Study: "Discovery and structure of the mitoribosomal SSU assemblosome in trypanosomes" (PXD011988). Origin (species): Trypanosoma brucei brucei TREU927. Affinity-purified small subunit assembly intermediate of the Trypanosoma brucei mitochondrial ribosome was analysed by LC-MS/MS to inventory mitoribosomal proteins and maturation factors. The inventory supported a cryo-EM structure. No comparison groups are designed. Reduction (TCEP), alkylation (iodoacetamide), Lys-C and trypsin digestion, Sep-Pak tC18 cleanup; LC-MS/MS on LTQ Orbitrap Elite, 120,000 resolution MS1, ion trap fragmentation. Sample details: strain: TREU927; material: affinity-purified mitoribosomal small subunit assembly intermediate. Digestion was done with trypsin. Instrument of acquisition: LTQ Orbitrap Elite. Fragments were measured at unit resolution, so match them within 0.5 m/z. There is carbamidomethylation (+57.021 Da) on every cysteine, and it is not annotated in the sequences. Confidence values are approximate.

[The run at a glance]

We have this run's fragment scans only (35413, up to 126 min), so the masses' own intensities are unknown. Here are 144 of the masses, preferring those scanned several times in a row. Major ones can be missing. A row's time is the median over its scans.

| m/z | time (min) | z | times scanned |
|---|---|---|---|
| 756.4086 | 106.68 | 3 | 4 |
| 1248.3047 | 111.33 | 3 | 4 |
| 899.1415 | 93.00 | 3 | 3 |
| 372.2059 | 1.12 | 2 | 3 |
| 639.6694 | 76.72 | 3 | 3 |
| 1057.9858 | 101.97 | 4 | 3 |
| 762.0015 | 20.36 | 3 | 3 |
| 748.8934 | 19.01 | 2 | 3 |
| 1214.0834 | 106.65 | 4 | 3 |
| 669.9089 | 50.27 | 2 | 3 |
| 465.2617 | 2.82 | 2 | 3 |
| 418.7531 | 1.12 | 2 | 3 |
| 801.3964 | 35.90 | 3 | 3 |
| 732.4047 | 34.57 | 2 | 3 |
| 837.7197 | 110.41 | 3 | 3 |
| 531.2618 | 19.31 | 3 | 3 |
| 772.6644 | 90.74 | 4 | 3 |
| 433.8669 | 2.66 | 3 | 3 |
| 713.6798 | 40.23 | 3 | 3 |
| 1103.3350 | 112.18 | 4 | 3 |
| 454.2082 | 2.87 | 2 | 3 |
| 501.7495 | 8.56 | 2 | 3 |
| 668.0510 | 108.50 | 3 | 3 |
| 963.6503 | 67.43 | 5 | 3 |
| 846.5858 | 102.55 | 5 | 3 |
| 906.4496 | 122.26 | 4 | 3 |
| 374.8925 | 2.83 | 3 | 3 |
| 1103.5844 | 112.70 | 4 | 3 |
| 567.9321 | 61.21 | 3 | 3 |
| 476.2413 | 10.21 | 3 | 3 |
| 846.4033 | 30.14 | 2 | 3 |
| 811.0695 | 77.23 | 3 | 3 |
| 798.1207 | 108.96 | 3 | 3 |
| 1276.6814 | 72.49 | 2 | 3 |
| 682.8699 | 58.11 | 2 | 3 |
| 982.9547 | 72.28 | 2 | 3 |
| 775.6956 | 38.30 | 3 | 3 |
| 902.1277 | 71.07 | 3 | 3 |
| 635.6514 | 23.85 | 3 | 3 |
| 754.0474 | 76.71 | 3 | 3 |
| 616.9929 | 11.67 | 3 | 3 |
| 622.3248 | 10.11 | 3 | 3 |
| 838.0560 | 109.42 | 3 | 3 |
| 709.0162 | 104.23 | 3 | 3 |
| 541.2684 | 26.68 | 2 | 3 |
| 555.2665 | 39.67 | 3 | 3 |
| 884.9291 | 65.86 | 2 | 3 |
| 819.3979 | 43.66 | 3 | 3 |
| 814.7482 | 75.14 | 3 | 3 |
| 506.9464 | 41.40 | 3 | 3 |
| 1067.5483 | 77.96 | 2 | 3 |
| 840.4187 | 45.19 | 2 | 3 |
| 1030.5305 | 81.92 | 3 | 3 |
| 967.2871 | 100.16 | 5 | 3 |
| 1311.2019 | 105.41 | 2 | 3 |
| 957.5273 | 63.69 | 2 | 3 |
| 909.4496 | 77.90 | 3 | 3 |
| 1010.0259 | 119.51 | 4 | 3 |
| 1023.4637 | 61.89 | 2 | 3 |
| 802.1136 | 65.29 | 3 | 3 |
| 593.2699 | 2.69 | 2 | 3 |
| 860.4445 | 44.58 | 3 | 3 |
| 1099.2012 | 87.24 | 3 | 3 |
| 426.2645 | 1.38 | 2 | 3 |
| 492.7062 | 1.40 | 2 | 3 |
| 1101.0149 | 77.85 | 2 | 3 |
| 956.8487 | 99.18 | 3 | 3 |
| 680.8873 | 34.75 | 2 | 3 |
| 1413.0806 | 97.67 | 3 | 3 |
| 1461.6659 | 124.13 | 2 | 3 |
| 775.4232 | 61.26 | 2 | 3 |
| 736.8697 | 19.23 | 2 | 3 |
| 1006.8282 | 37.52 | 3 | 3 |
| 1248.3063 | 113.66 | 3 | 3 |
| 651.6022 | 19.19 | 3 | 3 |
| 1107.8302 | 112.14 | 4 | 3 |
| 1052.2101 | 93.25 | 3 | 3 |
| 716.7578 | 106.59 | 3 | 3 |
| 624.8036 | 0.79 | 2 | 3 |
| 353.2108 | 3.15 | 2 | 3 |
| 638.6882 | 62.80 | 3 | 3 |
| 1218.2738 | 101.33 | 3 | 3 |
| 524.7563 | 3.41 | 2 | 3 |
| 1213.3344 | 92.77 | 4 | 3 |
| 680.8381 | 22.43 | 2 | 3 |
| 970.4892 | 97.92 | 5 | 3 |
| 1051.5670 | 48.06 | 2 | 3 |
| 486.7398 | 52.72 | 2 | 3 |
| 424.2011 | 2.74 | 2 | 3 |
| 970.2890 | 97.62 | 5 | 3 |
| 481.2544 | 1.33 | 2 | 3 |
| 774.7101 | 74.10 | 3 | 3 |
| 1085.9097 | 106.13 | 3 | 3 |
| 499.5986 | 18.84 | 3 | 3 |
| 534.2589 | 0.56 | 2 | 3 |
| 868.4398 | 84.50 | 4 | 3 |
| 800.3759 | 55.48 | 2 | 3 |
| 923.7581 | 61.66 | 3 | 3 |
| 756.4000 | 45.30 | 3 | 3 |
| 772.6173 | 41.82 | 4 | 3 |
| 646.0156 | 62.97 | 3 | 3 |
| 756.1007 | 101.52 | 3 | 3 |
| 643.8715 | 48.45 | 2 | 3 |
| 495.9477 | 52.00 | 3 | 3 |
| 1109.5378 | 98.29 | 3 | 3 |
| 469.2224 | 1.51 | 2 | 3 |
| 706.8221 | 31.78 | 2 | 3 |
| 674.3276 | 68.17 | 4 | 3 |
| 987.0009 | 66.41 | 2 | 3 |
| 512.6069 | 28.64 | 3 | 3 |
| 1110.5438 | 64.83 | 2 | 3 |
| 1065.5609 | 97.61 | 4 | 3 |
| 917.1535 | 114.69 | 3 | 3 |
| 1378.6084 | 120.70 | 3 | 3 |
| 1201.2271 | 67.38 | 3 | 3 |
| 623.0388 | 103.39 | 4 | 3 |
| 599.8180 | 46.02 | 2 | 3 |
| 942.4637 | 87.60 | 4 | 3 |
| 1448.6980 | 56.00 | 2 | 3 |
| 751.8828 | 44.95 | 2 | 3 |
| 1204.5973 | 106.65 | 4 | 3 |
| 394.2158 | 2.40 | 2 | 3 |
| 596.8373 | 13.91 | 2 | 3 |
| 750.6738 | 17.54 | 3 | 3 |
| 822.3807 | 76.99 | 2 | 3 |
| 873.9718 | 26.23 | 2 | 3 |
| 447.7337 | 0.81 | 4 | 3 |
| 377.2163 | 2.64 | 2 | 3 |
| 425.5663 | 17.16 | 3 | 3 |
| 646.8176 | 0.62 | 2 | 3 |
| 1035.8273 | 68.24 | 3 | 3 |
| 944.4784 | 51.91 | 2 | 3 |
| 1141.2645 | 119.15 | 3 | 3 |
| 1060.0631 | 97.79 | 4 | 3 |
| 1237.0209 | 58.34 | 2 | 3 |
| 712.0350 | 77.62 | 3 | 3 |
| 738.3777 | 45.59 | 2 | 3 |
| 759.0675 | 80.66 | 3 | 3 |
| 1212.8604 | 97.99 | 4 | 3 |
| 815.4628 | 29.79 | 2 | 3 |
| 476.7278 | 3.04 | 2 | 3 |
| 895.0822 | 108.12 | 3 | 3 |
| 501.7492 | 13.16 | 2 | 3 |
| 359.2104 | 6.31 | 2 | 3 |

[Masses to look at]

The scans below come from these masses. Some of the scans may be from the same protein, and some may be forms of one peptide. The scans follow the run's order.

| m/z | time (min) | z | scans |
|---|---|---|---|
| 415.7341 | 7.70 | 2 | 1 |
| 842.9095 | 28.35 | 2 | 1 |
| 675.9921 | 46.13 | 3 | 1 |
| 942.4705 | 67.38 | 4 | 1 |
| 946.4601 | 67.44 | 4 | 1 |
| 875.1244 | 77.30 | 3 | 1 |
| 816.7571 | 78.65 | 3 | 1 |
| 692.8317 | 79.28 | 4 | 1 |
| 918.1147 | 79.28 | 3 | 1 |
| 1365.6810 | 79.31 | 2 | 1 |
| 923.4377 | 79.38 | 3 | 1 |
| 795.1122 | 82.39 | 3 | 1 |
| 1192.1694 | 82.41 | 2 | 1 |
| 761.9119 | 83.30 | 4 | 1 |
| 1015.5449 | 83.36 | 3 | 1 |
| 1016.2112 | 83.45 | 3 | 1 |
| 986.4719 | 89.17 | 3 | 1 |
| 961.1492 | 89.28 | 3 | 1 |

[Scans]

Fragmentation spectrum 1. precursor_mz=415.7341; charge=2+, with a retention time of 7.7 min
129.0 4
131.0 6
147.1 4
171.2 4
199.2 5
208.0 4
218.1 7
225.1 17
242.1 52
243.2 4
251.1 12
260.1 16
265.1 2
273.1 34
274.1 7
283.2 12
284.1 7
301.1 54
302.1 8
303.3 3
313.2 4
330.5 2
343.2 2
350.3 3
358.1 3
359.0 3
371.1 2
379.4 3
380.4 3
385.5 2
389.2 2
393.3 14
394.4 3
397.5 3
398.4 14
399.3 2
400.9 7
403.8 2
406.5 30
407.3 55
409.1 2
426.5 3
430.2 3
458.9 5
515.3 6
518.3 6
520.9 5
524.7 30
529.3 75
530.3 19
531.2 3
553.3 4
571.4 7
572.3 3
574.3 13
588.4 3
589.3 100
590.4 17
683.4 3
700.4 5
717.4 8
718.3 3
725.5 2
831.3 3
Assignments:
  147.1 y(1) +K
  260.1 y(2) +L
  389.2 y(3) +E
  518.3 y(4) +E
  589.3 y(5) +A
  717.4 y(6) +Q
  242.1 b(2) +LQ
  313.2 b(3) +A
  700.4 y(6)-NH3
  225.1 b(2)-NH3
  553.3 b(5)-H2O
  251.1 y(4)-H2O++ or y(4)-NH3++
  406.5 precursor-H2O++
  590.4 y(5) iso1
  718.3 y(6) iso1
Sequence: LQAEELK
Reliability: high, 90%

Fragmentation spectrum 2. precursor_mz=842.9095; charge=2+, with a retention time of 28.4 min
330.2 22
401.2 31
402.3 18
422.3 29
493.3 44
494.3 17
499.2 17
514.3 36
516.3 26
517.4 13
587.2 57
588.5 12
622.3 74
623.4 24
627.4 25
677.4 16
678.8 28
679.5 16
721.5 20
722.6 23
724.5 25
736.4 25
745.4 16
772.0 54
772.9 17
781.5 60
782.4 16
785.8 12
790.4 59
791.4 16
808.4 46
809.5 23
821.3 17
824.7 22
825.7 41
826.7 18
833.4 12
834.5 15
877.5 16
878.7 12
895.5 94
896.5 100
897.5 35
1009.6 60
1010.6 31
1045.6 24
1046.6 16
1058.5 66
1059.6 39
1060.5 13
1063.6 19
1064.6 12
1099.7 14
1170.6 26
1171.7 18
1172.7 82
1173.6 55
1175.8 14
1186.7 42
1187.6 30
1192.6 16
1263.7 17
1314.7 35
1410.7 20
Assignments:
  422.3 y(3) +FQK
  493.3 y(4) +A
  622.3 y(5) +E
  721.5 y(6) +V
  808.4 y(7) +S
  895.5 y(8) +S
  1058.5 y(9) +Y
  1186.7 y(10) +Q
  1314.7 y(11) +Q
  722.6 y(12)++ +E
  772.0 y(13)++ +V
  499.2 b(5)
  627.4 b(6) +Q
  790.4 b(7) +Y
  877.5 b(8) +S
  1063.6 b(10) +SV
  1192.6 b(11) +E
  1263.7 b(12) +A
  1410.7 b(13) +F
  1045.6 b(10)-H2O
  494.3 y(4) iso1
  623.4 y(5) iso1
  809.5 y(7) iso1
  1046.6 b(10)-H2O iso1
  1059.6 y(9) iso1
  1064.6 b(10) iso1
  1187.6 y(10) iso1
Sequence: AAVEQQYSSVEAFQK
Reliability: very high, 99%
Protein: superoxide dismutase (Tb11.01.7480, Q381K4)

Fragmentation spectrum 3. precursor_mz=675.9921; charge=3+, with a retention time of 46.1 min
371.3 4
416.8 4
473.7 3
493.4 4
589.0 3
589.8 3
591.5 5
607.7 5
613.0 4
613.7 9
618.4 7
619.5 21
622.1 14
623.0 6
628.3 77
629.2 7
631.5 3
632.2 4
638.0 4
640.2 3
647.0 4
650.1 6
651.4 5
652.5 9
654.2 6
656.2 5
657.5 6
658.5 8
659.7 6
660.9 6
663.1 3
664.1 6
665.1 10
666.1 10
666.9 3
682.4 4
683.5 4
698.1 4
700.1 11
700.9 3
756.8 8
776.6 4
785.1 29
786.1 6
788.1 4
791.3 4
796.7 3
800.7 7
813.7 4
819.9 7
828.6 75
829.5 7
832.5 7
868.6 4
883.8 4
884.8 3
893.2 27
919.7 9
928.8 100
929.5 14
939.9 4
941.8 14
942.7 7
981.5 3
Assignments: none
Sequence: unknown

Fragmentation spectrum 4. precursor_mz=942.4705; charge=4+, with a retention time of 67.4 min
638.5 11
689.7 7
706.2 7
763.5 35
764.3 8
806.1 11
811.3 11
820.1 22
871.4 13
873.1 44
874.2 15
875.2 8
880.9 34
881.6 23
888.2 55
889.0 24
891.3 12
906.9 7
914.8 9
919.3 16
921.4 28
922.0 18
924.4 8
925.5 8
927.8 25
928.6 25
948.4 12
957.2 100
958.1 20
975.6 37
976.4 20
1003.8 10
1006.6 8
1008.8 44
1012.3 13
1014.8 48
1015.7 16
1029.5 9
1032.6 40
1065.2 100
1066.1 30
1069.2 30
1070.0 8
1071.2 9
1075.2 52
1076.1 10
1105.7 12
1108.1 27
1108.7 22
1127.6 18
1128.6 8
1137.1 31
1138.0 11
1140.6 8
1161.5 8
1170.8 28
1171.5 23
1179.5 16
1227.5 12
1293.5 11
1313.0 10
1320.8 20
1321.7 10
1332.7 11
Assignments:
  1140.6 y(10)
  1227.5 y(11) +S
  873.1 y(16)++
  957.2 y(18)++ +PA
  638.5 y(18)+++
  1014.8 y(19)++ +D
  1065.2 y(20)++ +T
  1179.5 y(22)++ +DI
  888.2 y(25)+++ +PAD[+21.9819]
  921.4 y(26)+++ +V
  975.6 y(27)+++ +Y
  1008.8 y(28)+++ +V
  1032.6 y(29)+++ +A
  1075.2 y(30)+++ +Q
  1137.1 y(32)+++ +SV
  1006.6 b(10)
  1105.7 b(11) +V
  1012.3 b(20)++
Sequence: GSITSVQAVYVPADDITDPAPATTFSHLDATTVLDR and a sodium ion in place of a proton (+21.982 Da), position not fixed by the fragments
Reliability: low, 40%
Other possibilities: other, low, 60%
Protein: ATP synthase subunit beta, mitochondrial (Tb427.03.1380, Q9GPE9), if the peptide is right

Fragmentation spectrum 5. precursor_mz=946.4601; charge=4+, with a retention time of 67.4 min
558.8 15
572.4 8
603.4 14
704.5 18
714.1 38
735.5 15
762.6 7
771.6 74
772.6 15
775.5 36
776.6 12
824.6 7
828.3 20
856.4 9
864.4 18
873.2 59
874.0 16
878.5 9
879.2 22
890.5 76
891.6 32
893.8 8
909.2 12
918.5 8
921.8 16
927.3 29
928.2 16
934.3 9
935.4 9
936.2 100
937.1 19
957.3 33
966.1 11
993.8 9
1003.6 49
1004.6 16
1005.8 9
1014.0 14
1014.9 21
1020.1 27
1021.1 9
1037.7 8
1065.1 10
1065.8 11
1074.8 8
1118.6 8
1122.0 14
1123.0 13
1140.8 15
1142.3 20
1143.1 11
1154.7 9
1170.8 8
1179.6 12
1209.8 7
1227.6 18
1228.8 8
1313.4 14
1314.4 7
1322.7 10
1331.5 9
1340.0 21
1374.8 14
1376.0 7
Assignments:
  603.4 y(5)
  704.5 y(6) +T
  775.5 y(7) +A
  890.5 y(8) +D
  1003.6 y(9) +L
  1227.6 y(11) +SH
  1374.8 y(12) +F
  824.6 y(15)++ +ATT
  873.2 y(16)++ +P
  957.3 y(18)++ +PA
  1014.9 y(19)++ +D
  1065.1 y(20)++ +T
  1340.0 y(25)++
  893.8 y(25)+++
  1037.7 y(29)+++
  771.6 b(15)++
  936.2 b(18)++ +ITD
  1020.1 b(20)++ +PA
  1154.7 b(23)++ +PAT
  1209.8 y(11)-H2O
  1313.4 b(26)-H2O++
  776.6 y(7) iso1
  891.6 y(8) iso1
  1004.6 y(9) iso1
  1228.8 y(11) iso1
  1376.0 y(12) iso1
Sequence: GSITSVQAVYVPADDITDPAPATTFSHLDATTVLDR, carrying a potassium ion in place of a proton (+37.956 Da) at an undetermined site
Reliability: high, 90%
Protein: ATP synthase subunit beta, mitochondrial (Tb427.03.1380, Q9GPE9)

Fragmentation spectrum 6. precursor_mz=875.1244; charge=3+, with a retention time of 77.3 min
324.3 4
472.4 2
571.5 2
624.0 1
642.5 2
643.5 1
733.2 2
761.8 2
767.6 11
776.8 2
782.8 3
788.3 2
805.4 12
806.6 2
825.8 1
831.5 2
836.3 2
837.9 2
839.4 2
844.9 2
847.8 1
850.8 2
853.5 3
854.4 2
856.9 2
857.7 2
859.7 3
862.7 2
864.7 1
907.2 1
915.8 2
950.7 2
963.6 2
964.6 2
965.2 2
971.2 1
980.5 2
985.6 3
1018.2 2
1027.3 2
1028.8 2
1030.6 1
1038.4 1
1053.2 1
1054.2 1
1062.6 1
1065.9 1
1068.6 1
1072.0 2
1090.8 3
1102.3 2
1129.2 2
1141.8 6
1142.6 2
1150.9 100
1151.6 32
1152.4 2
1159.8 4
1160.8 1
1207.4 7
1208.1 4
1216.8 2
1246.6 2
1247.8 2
Assignments: none
Sequence: no peptide assigned

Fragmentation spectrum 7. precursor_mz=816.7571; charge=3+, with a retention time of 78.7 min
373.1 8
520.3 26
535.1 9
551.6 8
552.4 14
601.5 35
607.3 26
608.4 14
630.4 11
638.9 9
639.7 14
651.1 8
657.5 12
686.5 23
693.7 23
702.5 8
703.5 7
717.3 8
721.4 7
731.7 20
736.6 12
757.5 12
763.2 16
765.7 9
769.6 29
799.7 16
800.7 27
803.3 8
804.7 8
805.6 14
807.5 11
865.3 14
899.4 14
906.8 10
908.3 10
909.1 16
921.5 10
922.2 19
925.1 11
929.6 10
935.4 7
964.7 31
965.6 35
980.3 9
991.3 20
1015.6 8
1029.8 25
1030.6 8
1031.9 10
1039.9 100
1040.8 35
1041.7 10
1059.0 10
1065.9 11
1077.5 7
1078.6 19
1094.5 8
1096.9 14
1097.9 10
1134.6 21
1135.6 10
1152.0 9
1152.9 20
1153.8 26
Assignments:
  520.3 y(4)
  607.3 y(5) +S
  1077.5 y(9)
  1134.6 y(10) +G
  805.6 b(6)
  601.5 b(10)++
  686.5 b(12)++ +LG
  800.7 b(14)++ +ID
  865.3 b(15)++ +E
  1029.8 b(18)++ +LSE
  1094.5 b(19)++ +E
  702.5 y(6)-H2O
  964.7 y(8) or b(17)++
  1135.6 y(10) iso1
Sequence: YRELQDIIAVLGIDELSEEDK
Reliability: very high, 99%
Protein: ATP synthase subunit beta, mitochondrial (Tb427.03.1380, Q9GPE9)

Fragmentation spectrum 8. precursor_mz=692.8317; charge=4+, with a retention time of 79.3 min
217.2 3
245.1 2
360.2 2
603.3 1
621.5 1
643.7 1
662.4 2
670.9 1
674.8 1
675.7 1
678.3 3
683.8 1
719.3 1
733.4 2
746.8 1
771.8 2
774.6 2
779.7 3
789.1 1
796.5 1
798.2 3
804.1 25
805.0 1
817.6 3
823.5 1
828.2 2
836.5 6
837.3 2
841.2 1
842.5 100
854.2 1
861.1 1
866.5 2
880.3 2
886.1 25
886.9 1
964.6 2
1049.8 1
Assignments: none
Sequence: unidentified

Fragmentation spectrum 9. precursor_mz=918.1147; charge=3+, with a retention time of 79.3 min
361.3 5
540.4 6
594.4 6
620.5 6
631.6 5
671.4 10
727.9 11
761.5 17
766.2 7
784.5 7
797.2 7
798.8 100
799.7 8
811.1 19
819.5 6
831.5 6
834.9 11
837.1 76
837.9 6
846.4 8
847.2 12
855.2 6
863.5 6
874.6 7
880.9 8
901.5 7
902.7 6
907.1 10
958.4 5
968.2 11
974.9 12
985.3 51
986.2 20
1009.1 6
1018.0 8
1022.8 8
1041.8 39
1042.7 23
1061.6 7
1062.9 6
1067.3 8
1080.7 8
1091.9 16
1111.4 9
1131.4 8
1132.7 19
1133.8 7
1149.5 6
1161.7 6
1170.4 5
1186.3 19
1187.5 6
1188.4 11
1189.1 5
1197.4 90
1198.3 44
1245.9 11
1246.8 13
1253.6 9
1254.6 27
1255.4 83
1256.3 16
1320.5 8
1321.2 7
Assignments:
  361.3 y(3) +LTK
  620.5 y(5) +QM
  1061.6 y(9)
  1132.7 y(10) +A
  985.3 y(17)++
  1041.8 y(18)++ +I
  727.9 y(19)+++ +V
  1197.4 y(21)++ +PD
  798.8 y(21)+++
  1254.6 y(22)++ +D
  837.1 y(22)+++
  1320.5 y(23)++ +M
  671.4 b(6)
  784.5 b(7) +I
  761.5 b(13)++
  811.1 b(14)++ +V
  846.4 b(15)++ +A
  968.2 b(17)++ +QD
  1067.3 b(19)++ +VV
  1253.6 b(22)++ +QML
  1133.8 y(10) iso1
Sequence: IMDPDVISVDHYNVAQDVVQMLTK and a sodium ion in place of a proton (+21.982 Da), position not fixed by the fragments
Reliability: high, 90%
Protein: ATP synthase subunit beta, mitochondrial (Tb427.03.1380, Q9GPE9)

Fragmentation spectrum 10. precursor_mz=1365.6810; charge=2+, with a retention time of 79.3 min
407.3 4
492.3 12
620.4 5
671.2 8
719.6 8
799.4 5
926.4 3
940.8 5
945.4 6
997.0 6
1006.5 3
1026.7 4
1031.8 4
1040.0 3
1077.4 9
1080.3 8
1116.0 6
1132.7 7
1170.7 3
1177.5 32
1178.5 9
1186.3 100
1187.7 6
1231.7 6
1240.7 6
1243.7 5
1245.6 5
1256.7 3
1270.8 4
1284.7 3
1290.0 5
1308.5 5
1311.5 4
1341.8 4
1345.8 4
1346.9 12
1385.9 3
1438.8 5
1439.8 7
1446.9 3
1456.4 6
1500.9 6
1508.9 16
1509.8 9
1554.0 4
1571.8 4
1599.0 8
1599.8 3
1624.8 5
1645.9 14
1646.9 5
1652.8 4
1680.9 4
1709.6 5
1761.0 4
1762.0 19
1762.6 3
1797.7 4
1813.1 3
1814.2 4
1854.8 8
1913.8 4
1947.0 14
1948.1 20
Against scan 9, the neutral mass is about 21.97 Da lighter. Recurring here: that scan's y(5) and y(10). Shifted by that mass, divided by the ion's charge: that scan's y(21)++ to 1186.3, y(22)++ to 1243.7.
Assignments:
  492.3 y(4)
  620.4 y(5) +Q
  719.6 y(6) +V
  1132.7 y(10)
  1231.7 y(11) +V
  1345.8 y(12) +N
  1508.9 y(13) +Y
  1645.9 y(14) +H
  1761.0 y(15) +D
  1947.0 y(17) +SV
  1080.3 y(19)++ +VI
  1186.3 y(21)++ +PD
  1243.7 y(22)++ +D
  1599.0 b(14)
  1177.5 y(21)-H2O++
  1652.8 b(15)-NH3
  1509.8 y(13) iso1
  1646.9 y(14) iso1
  1948.1 y(17) iso1
Sequence: IMDPDVISVDHYNVAQDVVQMLTK
Reliability: very high, 99%
Protein: ATP synthase subunit beta, mitochondrial (Tb427.03.1380, Q9GPE9)

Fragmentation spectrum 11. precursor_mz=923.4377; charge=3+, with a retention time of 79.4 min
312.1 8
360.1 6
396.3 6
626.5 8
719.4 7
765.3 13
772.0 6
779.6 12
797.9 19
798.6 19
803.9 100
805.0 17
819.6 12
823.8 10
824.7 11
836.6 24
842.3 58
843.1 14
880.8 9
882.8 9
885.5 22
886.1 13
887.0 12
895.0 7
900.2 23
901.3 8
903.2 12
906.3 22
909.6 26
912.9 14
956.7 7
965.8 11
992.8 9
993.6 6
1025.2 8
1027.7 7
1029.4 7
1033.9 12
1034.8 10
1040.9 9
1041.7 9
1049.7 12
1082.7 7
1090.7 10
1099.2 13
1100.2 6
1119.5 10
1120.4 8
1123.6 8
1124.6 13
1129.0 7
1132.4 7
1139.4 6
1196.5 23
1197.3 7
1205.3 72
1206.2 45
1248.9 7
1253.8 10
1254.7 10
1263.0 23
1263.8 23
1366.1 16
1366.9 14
Assignments:
  719.4 y(6)
  1132.4 y(10)
  823.8 y(14)++
  900.2 y(15)++ +D[+37.9559]
  992.8 y(17)++ +SV
  1049.7 y(18)++ +I
  1099.2 y(19)++ +V
  1205.3 y(21)++ +PD
  803.9 y(21)+++
  1263.0 y(22)++ +D
  842.3 y(22)+++
  886.1 y(23)+++ +M
  360.1 b(3) +IMD
  1123.6 b(10)
  1139.4 b(20)++
  909.6 b(16)-H2O++
Sequence: IMDPDVISVDHYNVAQDVVQMLTK + a potassium ion in place of a proton (+37.956 Da) (site open)
Reliability: low, 40%
Other possibilities: other, low, 60%
Protein: ATP synthase subunit beta, mitochondrial (Tb427.03.1380, Q9GPE9), if the peptide is right

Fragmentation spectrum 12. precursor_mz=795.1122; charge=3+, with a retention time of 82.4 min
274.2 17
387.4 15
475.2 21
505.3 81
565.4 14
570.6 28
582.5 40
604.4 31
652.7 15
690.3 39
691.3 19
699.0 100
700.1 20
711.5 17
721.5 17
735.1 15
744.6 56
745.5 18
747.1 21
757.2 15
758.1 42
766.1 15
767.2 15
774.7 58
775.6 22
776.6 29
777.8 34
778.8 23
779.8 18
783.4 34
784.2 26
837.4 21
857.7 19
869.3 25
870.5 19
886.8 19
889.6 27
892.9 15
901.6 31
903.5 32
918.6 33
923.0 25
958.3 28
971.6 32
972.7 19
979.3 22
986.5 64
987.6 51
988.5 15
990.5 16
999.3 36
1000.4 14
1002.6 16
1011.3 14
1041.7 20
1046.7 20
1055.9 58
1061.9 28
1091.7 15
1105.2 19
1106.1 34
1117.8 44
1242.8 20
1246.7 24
Assignments:
  274.2 y(2) +VR
  387.4 y(3) +I
  744.6 y(6) +DEI
  857.7 y(7) +L
  971.6 y(8) +N
  758.1 y(13)++
  837.4 y(15)++ +GT
  901.6 y(16)++ +E
  958.3 y(17)++ +I
  582.5 b(5)
  711.5 b(6) +E
  1242.8 b(11)
  999.3 b(18)++
  1055.9 b(19)++ +I
  1105.2 b(20)++ +V
  565.4 b(5)-NH3
  1046.7 b(19)-H2O++
  745.5 y(6) iso1
  972.7 y(8) iso1
Sequence: LNQLIEGTPLYGLNLDEIIVR
Reliability: very high, 99%
Protein: superoxide dismutase (Tb11.01.7480, Q381K4)

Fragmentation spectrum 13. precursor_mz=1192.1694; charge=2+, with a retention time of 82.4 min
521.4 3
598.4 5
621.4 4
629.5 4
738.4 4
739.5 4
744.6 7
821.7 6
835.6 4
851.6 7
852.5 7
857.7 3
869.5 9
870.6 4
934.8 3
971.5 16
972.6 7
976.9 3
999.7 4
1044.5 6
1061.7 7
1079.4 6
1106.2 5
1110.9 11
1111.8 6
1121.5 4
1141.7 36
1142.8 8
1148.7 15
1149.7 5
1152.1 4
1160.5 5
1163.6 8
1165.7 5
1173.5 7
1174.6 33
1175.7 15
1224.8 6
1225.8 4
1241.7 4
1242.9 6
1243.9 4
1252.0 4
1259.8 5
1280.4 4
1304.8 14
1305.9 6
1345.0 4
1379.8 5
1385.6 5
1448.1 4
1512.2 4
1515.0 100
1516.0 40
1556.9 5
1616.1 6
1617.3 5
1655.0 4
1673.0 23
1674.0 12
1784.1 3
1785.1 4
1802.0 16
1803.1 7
The same neutral mass as scan 12, at another charge and at about the same time. The peaks in common include that scan's b(11), y(6), y(7) and y(8).
Assignments:
  629.5 y(5)
  744.6 y(6) +D
  857.7 y(7) +L
  971.5 y(8) +N
  1141.7 y(10) +GL
  1304.8 y(11) +Y
  1515.0 y(13) +PL
  1616.1 y(14) +T
  1673.0 y(15) +G
  1802.0 y(16) +E
  869.5 b(8)
  1242.9 b(11) +PLY
  1655.0 y(15)-H2O
  1784.1 y(16)-H2O
  1785.1 y(16)-NH3
  851.6 b(8)-H2O
  852.5 b(8)-NH3
  1061.7 b(10)-H2O
  1224.8 b(11)-H2O
  870.6 b(8) iso1
  972.6 y(8) iso1
  1142.8 y(10) iso1
  1243.9 b(11) iso1
  1305.9 y(11) iso1
  1516.0 y(13) iso1
  1674.0 y(15) iso1
  1803.1 y(16) iso1
Sequence: LNQLIEGTPLYGLNLDEIIVR
Reliability: very high, 99%
Protein: superoxide dismutase (Tb11.01.7480, Q381K4)

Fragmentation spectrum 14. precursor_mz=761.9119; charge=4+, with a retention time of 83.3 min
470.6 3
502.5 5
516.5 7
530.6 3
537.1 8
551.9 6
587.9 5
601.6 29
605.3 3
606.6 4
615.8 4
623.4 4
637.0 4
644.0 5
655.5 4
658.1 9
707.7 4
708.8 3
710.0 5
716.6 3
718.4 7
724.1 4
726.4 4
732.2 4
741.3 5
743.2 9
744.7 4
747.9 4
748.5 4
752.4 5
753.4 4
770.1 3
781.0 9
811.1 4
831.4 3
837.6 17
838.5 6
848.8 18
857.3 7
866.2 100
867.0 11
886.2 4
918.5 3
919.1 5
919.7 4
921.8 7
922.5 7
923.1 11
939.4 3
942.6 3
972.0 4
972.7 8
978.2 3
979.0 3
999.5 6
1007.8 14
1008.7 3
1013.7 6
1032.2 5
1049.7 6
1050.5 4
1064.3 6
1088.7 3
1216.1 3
Assignments:
  781.0 y(13)++
  837.6 y(14)++ +I
  866.2 y(15)++ +G
  1007.8 y(18)++ +AVL
  918.5 b(7)
  601.6 b(10)++ +IAV
  658.1 b(11)++ +L
  848.8 b(22)+++
  743.2 b(13)++ or y(6)
Sequence: YRELQDIIAVLGIDELSEEDKLIVDR
Reliability: very high, 99%
Protein: ATP synthase subunit beta, mitochondrial (Tb427.03.1380, Q9GPE9)

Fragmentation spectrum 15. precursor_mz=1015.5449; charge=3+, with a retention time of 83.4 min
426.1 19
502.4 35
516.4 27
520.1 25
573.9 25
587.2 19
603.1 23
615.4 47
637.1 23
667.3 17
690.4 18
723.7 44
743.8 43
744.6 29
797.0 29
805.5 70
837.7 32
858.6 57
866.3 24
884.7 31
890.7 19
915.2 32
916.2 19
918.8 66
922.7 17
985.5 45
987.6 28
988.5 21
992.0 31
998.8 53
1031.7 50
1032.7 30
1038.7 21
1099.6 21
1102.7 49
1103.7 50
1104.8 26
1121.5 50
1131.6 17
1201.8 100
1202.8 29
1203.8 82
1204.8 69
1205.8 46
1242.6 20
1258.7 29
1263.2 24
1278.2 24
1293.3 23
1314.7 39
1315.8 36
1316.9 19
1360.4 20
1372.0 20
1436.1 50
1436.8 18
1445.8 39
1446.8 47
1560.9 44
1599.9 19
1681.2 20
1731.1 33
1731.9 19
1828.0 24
Relative to scan 7, the neutral mass is about 596.36 Da heavier. Recurring here: scan 7's b(6). Shifted by that mass: that scan's y(5) to 1203.8 (y(10) here), y(10) to 1731.1 (y(15) here).
Assignments:
  502.4 y(4)
  615.4 y(5) +L
  743.8 y(6) +K
  858.6 y(7) +D
  987.6 y(8) +E
  1203.8 y(10) +SE
  1445.8 y(12) +EL
  723.7 y(12)++
  1560.9 y(13) +D
  837.7 y(14)++ +I
  1731.1 y(15) +G
  922.7 y(16)++ +L
  1242.6 y(22)++
  690.4 b(5)
  805.5 b(6) +D
  1031.7 b(8) +II
  516.4 b(8)++
  1102.7 b(9) +A
  1201.8 b(10) +V
  1372.0 b(12) +LG
  1599.9 b(14) +ID
  1436.1 b(25)++
  1099.6 y(9)-NH3
  1263.2 b(22)-H2O++
  866.3 y(15)++ or y(23)+++
  988.5 y(8) iso1
  1032.7 b(8) iso1
  1202.8 b(10) iso1
  1204.8 y(10) iso1
Sequence: YRELQDIIAVLGIDELSEEDKLIVDR
Reliability: very high, 99%
Protein: ATP synthase subunit beta, mitochondrial (Tb427.03.1380, Q9GPE9)

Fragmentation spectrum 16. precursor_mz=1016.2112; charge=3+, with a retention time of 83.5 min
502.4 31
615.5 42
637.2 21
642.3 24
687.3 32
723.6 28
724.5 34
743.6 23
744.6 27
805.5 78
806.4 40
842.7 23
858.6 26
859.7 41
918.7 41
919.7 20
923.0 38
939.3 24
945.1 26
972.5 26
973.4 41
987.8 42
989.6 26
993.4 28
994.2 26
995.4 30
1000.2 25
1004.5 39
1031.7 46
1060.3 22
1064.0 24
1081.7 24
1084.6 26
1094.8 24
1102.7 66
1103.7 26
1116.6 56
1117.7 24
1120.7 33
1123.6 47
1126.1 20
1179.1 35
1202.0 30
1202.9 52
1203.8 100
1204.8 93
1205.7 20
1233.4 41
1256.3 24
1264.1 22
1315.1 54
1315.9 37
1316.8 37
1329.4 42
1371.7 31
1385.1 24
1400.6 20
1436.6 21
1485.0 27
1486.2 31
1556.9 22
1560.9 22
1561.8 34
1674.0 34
Assignments:
  502.4 y(4)
  615.5 y(5) +L
  743.6 y(6) +K
  858.6 y(7) +D
  987.8 y(8) +E
  1116.6 y(9) +E
  1203.8 y(10) +S
  1316.8 y(11) +L
  723.6 y(12)++ +E
  1560.9 y(13) +D
  1674.0 y(14) +I
  1064.0 y(19)++
  1120.7 y(20)++ +I
  805.5 b(6)
  918.7 b(7) +I
  1031.7 b(8) +I
  1102.7 b(9) +A
  1485.0 b(13)
  1084.6 b(9)-H2O
  806.4 b(6) iso1
  919.7 b(7) iso1
  1103.7 b(9) iso1
  1117.7 y(9) iso1
  1204.8 y(10) iso1
Sequence: YRELQDIIAVLGIDELSEEDKLIVDR selected as M+2
Reliability: very high, 99%
Protein: ATP synthase subunit beta, mitochondrial (Tb427.03.1380, Q9GPE9)

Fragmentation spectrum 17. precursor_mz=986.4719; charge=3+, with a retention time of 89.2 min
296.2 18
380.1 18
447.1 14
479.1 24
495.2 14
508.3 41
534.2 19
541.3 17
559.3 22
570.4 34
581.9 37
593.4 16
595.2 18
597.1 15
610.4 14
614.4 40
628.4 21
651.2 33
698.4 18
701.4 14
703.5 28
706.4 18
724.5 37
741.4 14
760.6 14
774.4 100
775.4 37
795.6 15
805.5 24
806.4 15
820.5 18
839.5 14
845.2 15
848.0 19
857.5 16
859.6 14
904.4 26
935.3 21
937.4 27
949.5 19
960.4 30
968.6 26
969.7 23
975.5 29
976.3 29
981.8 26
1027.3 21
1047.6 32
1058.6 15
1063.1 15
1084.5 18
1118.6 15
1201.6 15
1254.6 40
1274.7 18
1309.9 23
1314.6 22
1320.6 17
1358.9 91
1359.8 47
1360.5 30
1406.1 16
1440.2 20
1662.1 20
Assignments: none
Sequence: unknown

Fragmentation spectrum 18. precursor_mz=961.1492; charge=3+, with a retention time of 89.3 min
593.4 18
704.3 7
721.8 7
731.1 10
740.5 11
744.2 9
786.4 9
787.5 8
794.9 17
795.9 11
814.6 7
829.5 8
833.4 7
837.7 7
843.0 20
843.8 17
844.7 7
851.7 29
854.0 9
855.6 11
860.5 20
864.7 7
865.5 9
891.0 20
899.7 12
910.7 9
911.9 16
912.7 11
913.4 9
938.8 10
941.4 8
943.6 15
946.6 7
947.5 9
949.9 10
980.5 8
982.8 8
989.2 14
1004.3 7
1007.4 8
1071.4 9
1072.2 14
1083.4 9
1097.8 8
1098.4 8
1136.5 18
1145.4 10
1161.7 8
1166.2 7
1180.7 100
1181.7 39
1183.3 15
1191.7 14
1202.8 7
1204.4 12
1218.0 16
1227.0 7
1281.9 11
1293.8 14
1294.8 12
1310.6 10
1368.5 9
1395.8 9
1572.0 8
Assignments:
  593.4 y(4)
  740.5 y(5) +F
  1180.7 y(9)
  1293.8 y(10) +L
  1004.3 y(16)++
  851.7 b(14)++
  1007.4 b(17)++ +PTL
  1145.4 b(19)++ +EF
  1368.5 b(22)++ +PWY
  891.0 b(15)-H2O++
  794.9 b(13)++ or y(12)++
  1181.7 y(9) iso1
  1294.8 y(10) iso1
Sequence: RAENYLQSQGFFFLPTLEFPWYK
Reliability: very high, 99%
Protein: superoxide dismutase (Tb11.01.7480, Q381K4)

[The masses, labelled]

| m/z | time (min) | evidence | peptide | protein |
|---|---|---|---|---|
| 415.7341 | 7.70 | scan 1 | LQAEELK | - |
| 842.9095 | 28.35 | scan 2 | AAVEQQYSSVEAFQK | superoxide dismutase (Q381K4) |
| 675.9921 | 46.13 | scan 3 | unknown | - |
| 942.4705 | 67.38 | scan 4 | GSITSVQAVYVPADDITDPAPATTFSHLDATTVLDR with a sodium ion in place of a proton (+21.982 Da); the site is not settled (only a guess) | Tb427.03.1380, if the peptide is right |
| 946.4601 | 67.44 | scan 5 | GSITSVQAVYVPADDITDPAPATTFSHLDATTVLDR with a potassium ion in place of a proton (+37.956 Da) (unlocalised) | Tb427.03.1380 |
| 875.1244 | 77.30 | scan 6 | unknown | - |
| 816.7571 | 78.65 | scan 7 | YRELQDIIAVLGIDELSEEDK | Tb427.03.1380 |
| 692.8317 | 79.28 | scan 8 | unknown | - |
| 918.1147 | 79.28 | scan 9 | IMDPDVISVDHYNVAQDVVQMLTK with a sodium ion in place of a proton (+21.982 Da) (unlocalised) | Tb427.03.1380 |
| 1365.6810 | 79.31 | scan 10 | IMDPDVISVDHYNVAQDVVQMLTK | Tb427.03.1380 |
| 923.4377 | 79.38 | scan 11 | IMDPDVISVDHYNVAQDVVQMLTK plus a potassium ion in place of a proton (+37.956 Da), site not determined (only a guess) | Tb427.03.1380, if the peptide is right |
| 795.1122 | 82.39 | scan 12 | LNQLIEGTPLYGLNLDEIIVR | superoxide dismutase (Q381K4) |
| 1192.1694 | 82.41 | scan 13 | LNQLIEGTPLYGLNLDEIIVR | superoxide dismutase (Q381K4) |
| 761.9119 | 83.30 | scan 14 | YRELQDIIAVLGIDELSEEDKLIVDR | Tb427.03.1380 |
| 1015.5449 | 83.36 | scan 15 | YRELQDIIAVLGIDELSEEDKLIVDR | Tb427.03.1380 |
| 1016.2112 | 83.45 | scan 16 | YRELQDIIAVLGIDELSEEDKLIVDR selected as M+2 | Tb427.03.1380 |
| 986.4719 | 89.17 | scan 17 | unknown | - |
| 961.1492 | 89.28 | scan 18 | RAENYLQSQGFFFLPTLEFPWYK | superoxide dismutase (Q381K4) |

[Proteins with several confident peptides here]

- Scans 2, 12, 13 and 18: 3 peptides of superoxide dismutase (Tb11.01.7480, Q381K4). These scans cover residues 89-111, 137-157 and 197-211 of its 309 residues.
- Scans 5, 7, 9, 10, 14, 15 and 16: 4 peptides of ATP synthase subunit beta, mitochondrial (Tb427.03.1380, Q9GPE9). These scans cover residues 328-363 and 383-432 of its 519 residues. Scans 4 and 11 may belong here too.